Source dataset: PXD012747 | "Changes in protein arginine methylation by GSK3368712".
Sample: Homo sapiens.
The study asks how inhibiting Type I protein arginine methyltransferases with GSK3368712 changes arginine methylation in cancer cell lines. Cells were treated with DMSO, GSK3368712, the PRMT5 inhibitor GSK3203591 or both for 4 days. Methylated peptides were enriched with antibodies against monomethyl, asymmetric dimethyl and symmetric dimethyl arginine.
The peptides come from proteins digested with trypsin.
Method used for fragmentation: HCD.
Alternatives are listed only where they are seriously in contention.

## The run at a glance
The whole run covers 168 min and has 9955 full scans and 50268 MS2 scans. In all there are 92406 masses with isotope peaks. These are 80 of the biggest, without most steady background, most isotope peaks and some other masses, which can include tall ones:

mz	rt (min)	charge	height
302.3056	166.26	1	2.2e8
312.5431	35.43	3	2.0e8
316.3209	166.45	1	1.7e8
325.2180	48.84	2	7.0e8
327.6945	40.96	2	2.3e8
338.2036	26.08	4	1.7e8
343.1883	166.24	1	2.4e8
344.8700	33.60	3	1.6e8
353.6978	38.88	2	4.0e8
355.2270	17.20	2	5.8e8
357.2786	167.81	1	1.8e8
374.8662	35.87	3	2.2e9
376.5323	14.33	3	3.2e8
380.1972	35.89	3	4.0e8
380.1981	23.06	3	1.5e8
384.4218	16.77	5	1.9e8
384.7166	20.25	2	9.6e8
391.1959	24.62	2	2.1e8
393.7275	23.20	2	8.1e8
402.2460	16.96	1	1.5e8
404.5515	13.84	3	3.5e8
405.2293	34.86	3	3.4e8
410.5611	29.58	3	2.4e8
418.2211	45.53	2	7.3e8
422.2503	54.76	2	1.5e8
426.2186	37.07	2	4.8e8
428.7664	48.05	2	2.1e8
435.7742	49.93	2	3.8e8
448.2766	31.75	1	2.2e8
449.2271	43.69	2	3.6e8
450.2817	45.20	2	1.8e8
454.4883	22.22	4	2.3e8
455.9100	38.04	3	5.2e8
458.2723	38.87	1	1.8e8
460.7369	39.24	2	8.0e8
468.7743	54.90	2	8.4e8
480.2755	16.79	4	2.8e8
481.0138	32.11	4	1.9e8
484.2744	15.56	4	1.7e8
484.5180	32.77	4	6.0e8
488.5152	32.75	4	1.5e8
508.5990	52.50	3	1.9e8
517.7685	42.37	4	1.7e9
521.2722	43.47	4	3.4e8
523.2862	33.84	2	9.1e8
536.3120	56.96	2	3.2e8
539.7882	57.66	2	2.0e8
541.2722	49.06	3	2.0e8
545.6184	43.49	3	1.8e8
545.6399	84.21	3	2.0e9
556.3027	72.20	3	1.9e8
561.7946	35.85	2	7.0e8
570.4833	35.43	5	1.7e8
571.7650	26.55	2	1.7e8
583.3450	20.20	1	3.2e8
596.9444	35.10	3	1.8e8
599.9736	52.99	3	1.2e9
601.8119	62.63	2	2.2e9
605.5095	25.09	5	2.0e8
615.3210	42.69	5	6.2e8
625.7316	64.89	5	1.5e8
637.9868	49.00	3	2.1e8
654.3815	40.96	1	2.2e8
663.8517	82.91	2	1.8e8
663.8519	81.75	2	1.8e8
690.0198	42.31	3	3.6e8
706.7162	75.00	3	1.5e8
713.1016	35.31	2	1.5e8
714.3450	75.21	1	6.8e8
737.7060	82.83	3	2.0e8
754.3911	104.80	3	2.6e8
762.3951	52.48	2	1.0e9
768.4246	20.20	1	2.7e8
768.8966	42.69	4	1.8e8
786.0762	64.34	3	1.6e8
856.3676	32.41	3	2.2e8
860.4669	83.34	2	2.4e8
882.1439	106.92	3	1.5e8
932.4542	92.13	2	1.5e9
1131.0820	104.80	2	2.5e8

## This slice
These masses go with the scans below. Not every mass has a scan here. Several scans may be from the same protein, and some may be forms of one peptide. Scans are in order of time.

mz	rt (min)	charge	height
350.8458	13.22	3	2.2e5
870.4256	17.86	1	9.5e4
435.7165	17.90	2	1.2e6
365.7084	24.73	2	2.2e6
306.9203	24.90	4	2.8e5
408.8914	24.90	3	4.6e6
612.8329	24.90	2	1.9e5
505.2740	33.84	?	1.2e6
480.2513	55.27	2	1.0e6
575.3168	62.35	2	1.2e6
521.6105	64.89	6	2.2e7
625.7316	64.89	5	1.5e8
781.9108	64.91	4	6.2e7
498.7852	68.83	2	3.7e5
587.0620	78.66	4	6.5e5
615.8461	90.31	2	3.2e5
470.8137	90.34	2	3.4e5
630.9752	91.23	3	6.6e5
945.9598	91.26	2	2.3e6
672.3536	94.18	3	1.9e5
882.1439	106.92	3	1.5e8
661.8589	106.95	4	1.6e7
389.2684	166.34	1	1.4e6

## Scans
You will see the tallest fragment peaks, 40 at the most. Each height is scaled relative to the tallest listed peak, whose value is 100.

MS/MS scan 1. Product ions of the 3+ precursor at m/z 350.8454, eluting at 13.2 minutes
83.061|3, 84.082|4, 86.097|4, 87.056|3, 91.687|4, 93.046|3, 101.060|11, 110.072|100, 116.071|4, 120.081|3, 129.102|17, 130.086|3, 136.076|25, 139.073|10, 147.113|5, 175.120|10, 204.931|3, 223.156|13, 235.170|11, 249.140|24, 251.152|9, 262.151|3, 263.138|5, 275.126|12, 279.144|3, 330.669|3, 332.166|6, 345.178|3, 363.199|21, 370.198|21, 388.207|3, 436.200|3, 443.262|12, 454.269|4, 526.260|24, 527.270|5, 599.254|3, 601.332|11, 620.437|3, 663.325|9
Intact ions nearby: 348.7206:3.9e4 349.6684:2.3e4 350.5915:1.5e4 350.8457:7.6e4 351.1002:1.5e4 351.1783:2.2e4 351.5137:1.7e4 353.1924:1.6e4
Matches:
  HHLHYTSR, secure, 99%
Source protein: Unconventional myosin-Ig (MYO1G, B0I1T2)
Interpreted peaks: 110.072 -> Imm-H, 136.076 -> Imm-Y, 526.260 -> y4, 363.199 -> y3, 370.198 -> b3-H2O, 223.156 -> HL-CO internal, 275.126 -> b2, 175.120 -> y1, 663.325 -> y5, 251.152 -> HL internal, 332.166 -> y5 2+, 263.138 -> b4 2+, 86.097 -> Imm-L/I, 262.151 -> y2, 388.207 -> b3

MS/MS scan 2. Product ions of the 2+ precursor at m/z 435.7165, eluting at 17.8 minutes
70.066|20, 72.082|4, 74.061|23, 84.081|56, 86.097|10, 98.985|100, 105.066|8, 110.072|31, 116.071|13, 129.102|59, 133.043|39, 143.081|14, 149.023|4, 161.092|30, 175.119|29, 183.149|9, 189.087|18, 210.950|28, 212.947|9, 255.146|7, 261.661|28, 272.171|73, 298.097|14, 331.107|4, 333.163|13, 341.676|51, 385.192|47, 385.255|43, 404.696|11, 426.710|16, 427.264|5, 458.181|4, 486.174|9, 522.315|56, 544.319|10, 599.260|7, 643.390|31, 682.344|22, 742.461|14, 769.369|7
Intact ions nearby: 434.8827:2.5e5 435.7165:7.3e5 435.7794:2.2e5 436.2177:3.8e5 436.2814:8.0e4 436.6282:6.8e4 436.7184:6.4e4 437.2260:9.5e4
Matches:
  TSC[Carbamidomethyl]HLPR, secure, 99%
Source protein: Abasic site processing protein HMCES (HMCES, Q96FZ2)
Interpreted peaks: 272.171 -> y2, 522.315 -> y4, 341.676 -> y5 2+, 385.192 -> y6 2+, 385.255 -> y3, 133.043 -> Imm-C(cam), 110.072 -> Imm-H, 161.092 -> a2, 175.119 -> y1, 261.661 -> y4 2+, 74.061 -> a1, 682.344 -> y5, 70.066 -> Imm-P, 189.087 -> b2, 426.710 -> precursor-H2O 2+, 298.097 -> C[Carbamidomethyl]H internal, 333.163 -> y5-NH3 2+, 86.097 -> Imm-L/I, 486.174 -> b4, 255.146 -> y2-NH3, 599.260 -> b5, 769.369 -> y6, 331.107 -> b3-H2O, 458.181 -> a4

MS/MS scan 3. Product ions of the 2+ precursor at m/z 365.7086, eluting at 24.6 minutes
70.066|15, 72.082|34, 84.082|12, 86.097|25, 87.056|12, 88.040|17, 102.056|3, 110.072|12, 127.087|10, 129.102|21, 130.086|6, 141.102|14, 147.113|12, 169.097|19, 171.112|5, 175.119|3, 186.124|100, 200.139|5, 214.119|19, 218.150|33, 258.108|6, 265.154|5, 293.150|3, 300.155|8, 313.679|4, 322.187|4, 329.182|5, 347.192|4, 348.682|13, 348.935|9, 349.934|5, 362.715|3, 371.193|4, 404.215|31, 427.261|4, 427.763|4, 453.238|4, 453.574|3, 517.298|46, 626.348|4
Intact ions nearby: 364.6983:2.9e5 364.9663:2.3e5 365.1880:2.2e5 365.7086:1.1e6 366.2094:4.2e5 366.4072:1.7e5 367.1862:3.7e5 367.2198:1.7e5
Matches:
  GGVLQEK, uncertain, 60%
Source protein: Maestro heat-like repeat-containing protein family member 1 (MROH1, Q8NDA8), if the peptide is right
Interpreted peaks: 186.124 -> a3, 517.298 -> y4, 72.082 -> Imm-V, 404.215 -> y3, 86.097 -> Imm-L/I, 129.102 -> y1-H2O, 214.119 -> b3, 84.082 -> Imm-K-NH3, 87.056 -> a2, 147.113 -> y1, 258.108 -> QE internal, 130.086 -> y1-NH3, 371.193 -> LQE internal, 102.056 -> Imm-E

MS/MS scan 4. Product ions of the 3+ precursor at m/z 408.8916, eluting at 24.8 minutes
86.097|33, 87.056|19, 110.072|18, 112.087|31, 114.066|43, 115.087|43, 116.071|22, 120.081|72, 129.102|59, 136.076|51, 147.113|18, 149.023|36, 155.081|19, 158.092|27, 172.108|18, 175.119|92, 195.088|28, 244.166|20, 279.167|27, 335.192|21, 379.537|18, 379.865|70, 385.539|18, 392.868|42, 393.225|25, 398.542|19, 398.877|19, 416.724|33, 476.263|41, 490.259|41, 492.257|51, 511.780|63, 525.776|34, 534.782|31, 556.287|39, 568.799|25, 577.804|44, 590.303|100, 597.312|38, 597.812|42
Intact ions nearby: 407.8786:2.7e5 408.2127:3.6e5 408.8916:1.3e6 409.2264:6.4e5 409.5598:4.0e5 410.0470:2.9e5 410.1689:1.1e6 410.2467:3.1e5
Matches:
  GR[Dimethyl]GR[Dimethyl]GEYFAR, probable, 85%
Source protein: Protein PRRC2A (PRRC2A, P48634)
Interpreted peaks: 175.119 -> y1, 120.081 -> Imm-F, 136.076 -> Imm-Y, 492.257 -> y8 2+, 490.259 -> b8 2+, 556.287 -> y4, 525.776 -> b9 2+, 416.724 -> b7 2+, 112.087 -> Imm-R-NH3, 158.092 -> y1-NH3, 393.225 -> y3, 335.192 -> b6 2+

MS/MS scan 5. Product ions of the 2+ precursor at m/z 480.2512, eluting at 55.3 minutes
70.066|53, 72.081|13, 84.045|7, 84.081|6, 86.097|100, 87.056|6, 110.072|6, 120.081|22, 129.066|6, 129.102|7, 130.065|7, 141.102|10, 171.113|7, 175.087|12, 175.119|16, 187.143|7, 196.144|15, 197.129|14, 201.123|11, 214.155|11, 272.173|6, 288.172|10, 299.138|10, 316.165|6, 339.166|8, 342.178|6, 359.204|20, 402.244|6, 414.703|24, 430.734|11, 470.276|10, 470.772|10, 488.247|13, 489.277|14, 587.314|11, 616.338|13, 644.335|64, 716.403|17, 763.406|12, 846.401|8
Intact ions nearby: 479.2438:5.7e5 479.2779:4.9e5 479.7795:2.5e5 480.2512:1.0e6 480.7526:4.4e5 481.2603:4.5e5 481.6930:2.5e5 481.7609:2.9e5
Matches:
  WSVVESPR, secure, 99%
Source protein: Teneurin-2 (TENM2, Q9NT68)
Interpreted peaks: 70.066 -> Imm-P, 359.204 -> y3, 175.119 -> y1, 488.247 -> y4, 72.081 -> Imm-V, 587.314 -> y5, 84.045 -> Imm-E-H2O, 272.173 -> y2, 342.178 -> y3-NH3

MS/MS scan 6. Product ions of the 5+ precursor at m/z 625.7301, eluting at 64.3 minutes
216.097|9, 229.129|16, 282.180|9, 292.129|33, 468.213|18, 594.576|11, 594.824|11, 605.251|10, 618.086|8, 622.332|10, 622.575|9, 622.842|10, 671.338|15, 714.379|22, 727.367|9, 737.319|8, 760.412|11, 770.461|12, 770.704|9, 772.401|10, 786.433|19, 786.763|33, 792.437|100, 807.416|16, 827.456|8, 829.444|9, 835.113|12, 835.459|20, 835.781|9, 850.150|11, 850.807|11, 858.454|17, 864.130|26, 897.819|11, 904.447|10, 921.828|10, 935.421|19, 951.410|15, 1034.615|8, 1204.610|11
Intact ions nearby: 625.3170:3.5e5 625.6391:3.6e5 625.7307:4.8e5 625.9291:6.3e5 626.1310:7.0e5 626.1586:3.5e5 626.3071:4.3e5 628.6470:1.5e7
Matches:
  SGFAATSQPGPR[Dimethyl]LPFIQHSQNPR[Dimethyl]FYHK, outside chance, 30%
Source protein: G protein pathway suppressor 2 (GPS2, Q13227), if the peptide is right
Interpreted peaks: 792.437 -> y19 3+, 292.129 -> b3, 864.130 -> y21 3+, 858.454 -> y6-NH3, 671.338 -> y10 2+, 835.113 -> y20 3+, 1204.610 -> y9, 897.819 -> y22 3+, 622.332 -> precursor-NH3 5+

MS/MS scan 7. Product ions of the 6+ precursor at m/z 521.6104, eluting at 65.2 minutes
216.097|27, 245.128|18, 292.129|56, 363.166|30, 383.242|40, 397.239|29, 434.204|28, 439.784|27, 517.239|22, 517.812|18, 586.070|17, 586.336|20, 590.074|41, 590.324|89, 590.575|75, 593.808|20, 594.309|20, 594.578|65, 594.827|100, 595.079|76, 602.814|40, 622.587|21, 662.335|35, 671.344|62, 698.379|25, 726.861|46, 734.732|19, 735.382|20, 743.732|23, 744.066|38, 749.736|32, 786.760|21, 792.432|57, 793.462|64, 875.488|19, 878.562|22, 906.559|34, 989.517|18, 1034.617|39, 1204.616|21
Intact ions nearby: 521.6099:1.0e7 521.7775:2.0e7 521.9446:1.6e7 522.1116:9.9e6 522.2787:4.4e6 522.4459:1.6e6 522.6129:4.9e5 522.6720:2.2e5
Matches:
  SGFAATSQPGPR[Dimethyl]LPFIQHSQNPR[Dimethyl]FYHK, outside chance, 35%
Source protein: G protein pathway suppressor 2 (GPS2, Q13227), if the peptide is right
Interpreted peaks: 671.344 -> y10 2+, 792.432 -> y19 3+, 292.129 -> b3, 726.861 -> y11-NH3 2+, 602.814 -> y9 2+, 662.335 -> y10-H2O 2+, 363.166 -> b4, 434.204 -> b5, 698.379 -> b14 2+, 517.239 -> b6-H2O, 1204.616 -> y9, 594.309 -> y4, 593.808 -> y9-H2O 2+, 735.382 -> y11 2+, 875.488 -> y6

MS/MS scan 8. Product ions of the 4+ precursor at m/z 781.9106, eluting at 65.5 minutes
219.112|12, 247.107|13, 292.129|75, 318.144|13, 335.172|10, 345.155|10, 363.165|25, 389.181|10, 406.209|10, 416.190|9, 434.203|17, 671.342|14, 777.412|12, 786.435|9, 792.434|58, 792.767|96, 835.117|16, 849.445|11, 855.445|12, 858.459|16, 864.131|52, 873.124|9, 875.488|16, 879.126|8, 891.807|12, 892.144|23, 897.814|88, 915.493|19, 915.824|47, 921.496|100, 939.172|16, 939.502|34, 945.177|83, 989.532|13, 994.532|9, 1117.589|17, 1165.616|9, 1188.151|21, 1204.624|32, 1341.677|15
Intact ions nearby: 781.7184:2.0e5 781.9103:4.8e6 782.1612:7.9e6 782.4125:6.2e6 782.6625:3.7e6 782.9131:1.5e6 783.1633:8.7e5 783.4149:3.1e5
Matches:
  SGFAATSQPGPR[Dimethyl]LPFIQHSQNPR[Dimethyl]FYHK, outside chance, 35%
Source protein: G protein pathway suppressor 2 (GPS2, Q13227), if the peptide is right
Interpreted peaks: 921.496 -> y23 3+, 792.767 -> y19 3+ M+1, 897.814 -> y22 3+, 945.177 -> y24 3+, 292.129 -> b3, 792.434 -> y19 3+, 864.131 -> y21 3+, 1204.624 -> y9, 363.165 -> b4, 1188.151 -> y19 2+, 434.203 -> b5, 1117.589 -> y8, 875.488 -> y6, 835.117 -> y20 3+, 858.459 -> y6-NH3, 1341.677 -> y10, 671.342 -> y10 2+, 989.532 -> y7, 219.112 -> FA internal, 777.412 -> precursor-H2O 4+, 406.209 -> a5, 335.172 -> a4, 345.155 -> b4-H2O, 416.190 -> b5-H2O

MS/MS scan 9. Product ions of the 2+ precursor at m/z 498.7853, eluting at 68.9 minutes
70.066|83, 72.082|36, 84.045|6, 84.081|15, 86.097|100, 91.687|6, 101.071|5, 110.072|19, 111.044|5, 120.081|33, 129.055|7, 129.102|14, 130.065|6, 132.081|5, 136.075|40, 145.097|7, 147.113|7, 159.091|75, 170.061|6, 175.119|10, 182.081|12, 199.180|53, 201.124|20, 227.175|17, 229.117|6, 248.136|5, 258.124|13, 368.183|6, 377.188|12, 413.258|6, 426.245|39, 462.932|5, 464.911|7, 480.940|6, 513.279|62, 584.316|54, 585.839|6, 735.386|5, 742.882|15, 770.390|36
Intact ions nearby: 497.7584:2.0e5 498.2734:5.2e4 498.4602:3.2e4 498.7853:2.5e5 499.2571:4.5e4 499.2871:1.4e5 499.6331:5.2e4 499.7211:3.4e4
Matches:
  LLWASPPGR, secure, 99%
Source protein: Protein tyrosine phosphatase receptor type C-associated protein (PTPRCAP, Q14761)
Interpreted peaks: 86.097 -> Imm-L/I, 70.066 -> Imm-P, 159.091 -> Imm-W, 513.279 -> y5, 584.316 -> y6, 199.180 -> a2, 426.245 -> y4, 770.390 -> y7, 227.175 -> b2, 258.124 -> WA internal, 377.188 -> y7-NH3 2+, 175.119 -> y1, 413.258 -> b3, 248.136 -> y5-H2O 2+

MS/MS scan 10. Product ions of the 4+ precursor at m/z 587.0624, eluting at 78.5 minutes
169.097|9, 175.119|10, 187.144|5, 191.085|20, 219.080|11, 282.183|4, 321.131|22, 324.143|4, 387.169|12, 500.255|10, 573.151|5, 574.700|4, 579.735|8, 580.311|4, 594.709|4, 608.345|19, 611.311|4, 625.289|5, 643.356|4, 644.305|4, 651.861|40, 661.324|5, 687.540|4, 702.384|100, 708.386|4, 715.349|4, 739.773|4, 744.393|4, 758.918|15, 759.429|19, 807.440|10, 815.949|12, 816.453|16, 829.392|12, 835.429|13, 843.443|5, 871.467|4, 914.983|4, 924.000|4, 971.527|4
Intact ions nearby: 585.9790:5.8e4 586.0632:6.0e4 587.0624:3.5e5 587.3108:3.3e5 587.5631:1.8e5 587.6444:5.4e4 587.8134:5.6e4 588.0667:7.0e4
Matches:
  M[Oxidation]APALSGANLTSPR[Dimethyl]VPLSAYER, probable, 85%
Source protein: Serine/arginine repetitive matrix protein 2 (SRRM2, Q9UQ35)
Interpreted peaks: 702.384 -> y12 2+, 651.861 -> y11 2+, 191.085 -> a2, 608.345 -> y10 2+, 816.453 -> y14 2+ M+1, 758.918 -> y13 2+, 835.429 -> y7, 815.949 -> y14 2+, 829.392 -> b9, 387.169 -> b4, 219.080 -> b2, 175.119 -> y1, 500.255 -> b5, 807.440 -> y14-NH3 2+, 169.097 -> AP internal, 625.289 -> y5, 715.349 -> b8, 871.467 -> y16-NH3 2+, 282.183 -> PAL internal, 643.356 -> y11-NH3 2+, 644.305 -> b7, 914.983 -> y17-NH3 2+, 580.311 -> b7-CH4SO, 971.527 -> y18-NH3 2+

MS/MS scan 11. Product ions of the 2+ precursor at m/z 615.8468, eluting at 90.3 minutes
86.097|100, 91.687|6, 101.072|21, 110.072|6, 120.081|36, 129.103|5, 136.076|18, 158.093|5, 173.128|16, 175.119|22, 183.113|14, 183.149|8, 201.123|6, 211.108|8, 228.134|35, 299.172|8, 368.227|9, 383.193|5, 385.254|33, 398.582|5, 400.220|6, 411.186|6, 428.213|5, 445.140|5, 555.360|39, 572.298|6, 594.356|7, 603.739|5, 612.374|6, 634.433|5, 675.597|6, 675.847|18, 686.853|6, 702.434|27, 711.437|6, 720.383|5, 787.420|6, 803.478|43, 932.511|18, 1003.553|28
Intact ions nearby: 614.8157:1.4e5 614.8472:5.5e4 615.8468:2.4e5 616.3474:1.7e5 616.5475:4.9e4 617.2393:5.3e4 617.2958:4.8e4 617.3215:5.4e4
Matches:
  LNAETFGIPLR, secure, 99%
Source protein: Protein LSM14 homolog A (LSM14A, Q8ND56)
Interpreted peaks: 86.097 -> Imm-L/I, 803.478 -> y7, 555.360 -> y5, 120.081 -> Imm-F, 228.134 -> b2, 385.254 -> y3, 1003.553 -> y9, 702.434 -> y6, 175.119 -> y1, 932.511 -> y8, 368.227 -> y3-NH3, 211.108 -> b2-NH3, 299.172 -> b3, 411.186 -> b4-NH3, 400.220 -> a4, 428.213 -> b4, 158.093 -> y1-NH3

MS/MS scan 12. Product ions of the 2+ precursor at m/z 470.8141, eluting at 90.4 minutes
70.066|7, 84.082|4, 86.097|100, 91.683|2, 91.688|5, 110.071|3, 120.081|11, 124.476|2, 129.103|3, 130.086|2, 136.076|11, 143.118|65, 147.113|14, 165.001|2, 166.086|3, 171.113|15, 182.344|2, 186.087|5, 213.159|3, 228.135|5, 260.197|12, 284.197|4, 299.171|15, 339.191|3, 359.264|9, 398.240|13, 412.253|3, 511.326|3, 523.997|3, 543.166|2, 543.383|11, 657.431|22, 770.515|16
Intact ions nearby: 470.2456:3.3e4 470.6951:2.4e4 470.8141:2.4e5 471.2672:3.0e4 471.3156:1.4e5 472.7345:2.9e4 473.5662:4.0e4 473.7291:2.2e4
Matches:
  GLLNAIVIK, secure, 99%
Source protein: Ornithine aminotransferase, mitochondrial (OAT, P04181)
Interpreted peaks: 86.097 -> Imm-L/I, 143.118 -> a2, 657.431 -> y6, 770.515 -> y7, 171.113 -> b2, 299.171 -> LNA internal, 147.113 -> y1, 398.240 -> b4, 260.197 -> y2, 543.383 -> y5, 359.264 -> y3, 186.087 -> NA internal, 228.135 -> LN internal, 84.082 -> Imm-K-NH3, 284.197 -> b3, 129.103 -> y1-H2O, 213.159 -> IV internal, 412.253 -> LLNA internal, 130.086 -> y1-NH3

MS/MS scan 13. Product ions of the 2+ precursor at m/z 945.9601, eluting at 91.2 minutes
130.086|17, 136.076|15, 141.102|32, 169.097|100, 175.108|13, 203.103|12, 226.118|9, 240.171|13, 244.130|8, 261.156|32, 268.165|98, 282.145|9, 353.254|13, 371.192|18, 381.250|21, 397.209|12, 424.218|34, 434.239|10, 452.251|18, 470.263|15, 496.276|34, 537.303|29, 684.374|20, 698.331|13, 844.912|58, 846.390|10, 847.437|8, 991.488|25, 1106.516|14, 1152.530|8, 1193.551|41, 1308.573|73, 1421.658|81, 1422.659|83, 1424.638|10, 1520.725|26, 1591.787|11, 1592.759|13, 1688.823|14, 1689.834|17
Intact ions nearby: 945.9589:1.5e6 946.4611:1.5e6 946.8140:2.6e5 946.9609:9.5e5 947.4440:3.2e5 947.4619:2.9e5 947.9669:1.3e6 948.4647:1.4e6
Matches:
  TTPAVLDSDGSYFLYNK, secure, 99%
Interpreted peaks: 169.097 -> PA internal, 268.165 -> PAV internal, 1422.659 -> y12 M+1, 1421.658 -> y12, 1308.573 -> y11, 844.912 -> y15 2+, 1193.551 -> y10, 496.276 -> PAVLD internal, 424.218 -> y3, 261.156 -> y2, 141.102 -> PA-CO internal, 537.303 -> y4, 1520.725 -> y13, 991.488 -> y8, 381.250 -> PAVL internal, 684.374 -> y5, 452.251 -> b5-H2O, 371.192 -> b4, 1689.834 -> y15 M+1, 130.086 -> y1-NH3, 136.076 -> Imm-Y, 470.263 -> b5, 1106.516 -> y9, 1688.823 -> y15, 175.108 -> a2, 203.103 -> b2, 282.145 -> b3-H2O, 244.130 -> y2-NH3, 847.437 -> y6

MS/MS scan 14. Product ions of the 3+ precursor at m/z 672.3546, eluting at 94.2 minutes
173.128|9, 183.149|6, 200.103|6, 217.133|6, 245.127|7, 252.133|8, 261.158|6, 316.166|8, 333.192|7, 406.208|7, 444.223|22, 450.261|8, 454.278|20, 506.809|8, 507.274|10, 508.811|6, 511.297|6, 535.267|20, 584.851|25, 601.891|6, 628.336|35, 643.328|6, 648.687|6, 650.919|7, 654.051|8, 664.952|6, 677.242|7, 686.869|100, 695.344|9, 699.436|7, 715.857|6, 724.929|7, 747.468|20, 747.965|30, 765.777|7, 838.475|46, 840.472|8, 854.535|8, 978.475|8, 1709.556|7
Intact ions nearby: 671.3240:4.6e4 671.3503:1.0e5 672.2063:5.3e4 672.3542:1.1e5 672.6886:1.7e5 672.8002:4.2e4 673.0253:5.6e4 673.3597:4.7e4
Matches:
  AQPFAQPPGPWPLSSPGPR[Dimethyl], outside chance, 35%
Source protein: MAPK regulated corepressor interacting protein 2 (MCRIP2, Q9BUT9), if the peptide is right
Interpreted peaks: 686.869 -> y13 2+, 838.475 -> y8, 628.336 -> y6, 444.223 -> b4, 454.278 -> y4, 535.267 -> PPGPW internal, 316.166 -> PFA internal, 252.133 -> PPG internal, 245.127 -> PF internal, 643.328 -> b6, 200.103 -> b2, 217.133 -> PF-CO internal

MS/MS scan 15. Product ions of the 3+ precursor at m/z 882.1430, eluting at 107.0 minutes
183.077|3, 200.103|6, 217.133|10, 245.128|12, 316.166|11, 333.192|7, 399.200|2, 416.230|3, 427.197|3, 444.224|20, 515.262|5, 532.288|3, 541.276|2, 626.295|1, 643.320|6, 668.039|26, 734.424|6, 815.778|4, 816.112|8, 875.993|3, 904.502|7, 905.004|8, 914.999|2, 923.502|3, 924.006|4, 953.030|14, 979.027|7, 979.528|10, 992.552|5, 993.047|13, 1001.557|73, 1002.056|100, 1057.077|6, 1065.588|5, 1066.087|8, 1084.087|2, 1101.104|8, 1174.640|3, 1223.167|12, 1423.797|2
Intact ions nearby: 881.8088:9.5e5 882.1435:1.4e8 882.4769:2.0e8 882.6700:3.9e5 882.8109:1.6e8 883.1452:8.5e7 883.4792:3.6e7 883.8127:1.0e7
Matches:
  AQPFAQPPGPWPLSSPGPR[Dimethyl]LVFNR, outside chance, 30%
Source protein: MAPK regulated corepressor interacting protein 2 (MCRIP2, Q9BUT9), if the peptide is right
Interpreted peaks: 1002.056 -> y18 2+ M+1, 1001.557 -> y18 2+, 444.224 -> b4, 953.030 -> y17 2+, 993.047 -> y18-NH3 2+, 245.128 -> PF internal, 1223.167 -> y22 2+, 316.166 -> PFA internal, 217.133 -> PF-CO internal, 1101.104 -> y20 2+, 905.004 -> y16 2+ M+1, 1066.087 -> y19 2+ M+1, 816.112 -> y22 3+ M+1, 904.502 -> y16 2+, 1057.077 -> y19-NH3 2+, 200.103 -> b2, 734.424 -> y13 2+, 643.320 -> b6, 515.262 -> b5, 1065.588 -> y19 2+, 992.552 -> y18-H2O 2+, 815.778 -> y22 3+, 416.230 -> a4, 875.993 -> y15 2+, 427.197 -> b4-NH3, 1174.640 -> y21 2+, 183.077 -> b2-NH3, 541.276 -> PFAQP internal, 626.295 -> b6-NH3

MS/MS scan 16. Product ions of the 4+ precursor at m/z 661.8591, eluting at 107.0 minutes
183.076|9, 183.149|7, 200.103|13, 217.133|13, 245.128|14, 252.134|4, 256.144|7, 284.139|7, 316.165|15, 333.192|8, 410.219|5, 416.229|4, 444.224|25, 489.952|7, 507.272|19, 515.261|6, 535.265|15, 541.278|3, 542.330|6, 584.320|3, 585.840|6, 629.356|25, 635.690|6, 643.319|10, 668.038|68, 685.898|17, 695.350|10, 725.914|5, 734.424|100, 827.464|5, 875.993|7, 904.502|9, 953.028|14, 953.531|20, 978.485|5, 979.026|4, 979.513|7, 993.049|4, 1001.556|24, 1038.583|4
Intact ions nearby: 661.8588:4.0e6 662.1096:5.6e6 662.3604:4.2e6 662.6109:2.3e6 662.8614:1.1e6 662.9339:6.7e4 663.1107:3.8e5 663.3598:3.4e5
Matches:
  AQPFAQPPGPWPLSSPGPR[Dimethyl]LVFNR, favoured, 70%
  AQPFAQPPGPWPLSSPGPRLVFNR[Dimethyl], outside chance, 5%
Source protein: MAPK regulated corepressor interacting protein 2 (MCRIP2, Q9BUT9), if the peptide is right
Interpreted peaks, taking the likeliest candidate: 734.424 -> y13 2+, 668.038 -> y18 3+, 629.356 -> y11 2+, 444.224 -> b4, 1001.556 -> y18 2+, 953.531 -> y17 2+ M+1, 685.898 -> y12 2+, 535.265 -> PPGPW internal, 316.165 -> PFA internal, 953.028 -> y17 2+, 245.128 -> PF internal, 217.133 -> PF-CO internal, 200.103 -> b2, 643.319 -> b6, 904.502 -> y16 2+, 183.076 -> b2-NH3, 256.144 -> PW-CO internal, 489.952 -> y13 3+, 875.993 -> y15 2+, 284.139 -> PW internal, 635.690 -> y17 3+, 585.840 -> y10 2+, 515.261 -> b5, 542.330 -> y9 2+, 827.464 -> y14 2+, 725.914 -> y13-NH3 2+, 252.134 -> PPG internal, 416.229 -> a4, 993.049 -> y18-NH3 2+, 541.278 -> PFAQP internal

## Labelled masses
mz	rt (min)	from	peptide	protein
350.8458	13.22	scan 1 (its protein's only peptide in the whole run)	HHLHYTSR	MYO1G (rests on one peptide)
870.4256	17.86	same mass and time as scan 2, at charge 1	TSC[Carbamidomethyl]HLPR	HMCES
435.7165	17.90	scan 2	TSC[Carbamidomethyl]HLPR	HMCES
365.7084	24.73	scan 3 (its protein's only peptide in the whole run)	GGVLQEK (uncertain)	MROH1, if the peptide is right (rests on one peptide)
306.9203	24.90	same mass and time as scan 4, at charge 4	GR[Dimethyl]GR[Dimethyl]GEYFAR	PRRC2A
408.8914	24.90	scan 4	GR[Dimethyl]GR[Dimethyl]GEYFAR	PRRC2A
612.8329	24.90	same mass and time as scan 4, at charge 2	GR[Dimethyl]GR[Dimethyl]GEYFAR	PRRC2A
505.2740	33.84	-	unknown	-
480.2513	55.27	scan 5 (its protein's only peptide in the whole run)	WSVVESPR	TENM2 (rests on one peptide)
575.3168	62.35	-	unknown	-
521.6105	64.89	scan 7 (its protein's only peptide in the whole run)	SGFAATSQPGPR[Dimethyl]LPFIQHSQNPR[Dimethyl]FYHK (only a guess)	GPS2, if the peptide is right (rests on one peptide)
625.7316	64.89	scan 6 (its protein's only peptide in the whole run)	SGFAATSQPGPR[Dimethyl]LPFIQHSQNPR[Dimethyl]FYHK (only a guess)	GPS2, if the peptide is right (rests on one peptide)
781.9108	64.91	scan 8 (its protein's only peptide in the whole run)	SGFAATSQPGPR[Dimethyl]LPFIQHSQNPR[Dimethyl]FYHK (only a guess)	GPS2, if the peptide is right (rests on one peptide)
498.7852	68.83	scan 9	LLWASPPGR	PTPRCAP
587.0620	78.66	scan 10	M[Oxidation]APALSGANLTSPR[Dimethyl]VPLSAYER	SRRM2
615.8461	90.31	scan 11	LNAETFGIPLR	LSM14A
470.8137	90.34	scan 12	GLLNAIVIK	OAT
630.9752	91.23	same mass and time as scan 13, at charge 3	TTPAVLDSDGSYFLYNK	-
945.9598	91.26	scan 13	TTPAVLDSDGSYFLYNK	-
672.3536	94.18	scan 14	AQPFAQPPGPWPLSSPGPR[Dimethyl] (only a guess)	MCRIP2, if the peptide is right
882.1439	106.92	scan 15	AQPFAQPPGPWPLSSPGPR[Dimethyl]LVFNR (only a guess)	MCRIP2, if the peptide is right
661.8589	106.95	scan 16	AQPFAQPPGPWPLSSPGPR[Dimethyl]LVFNR (uncertain)	MCRIP2, if the peptide is right
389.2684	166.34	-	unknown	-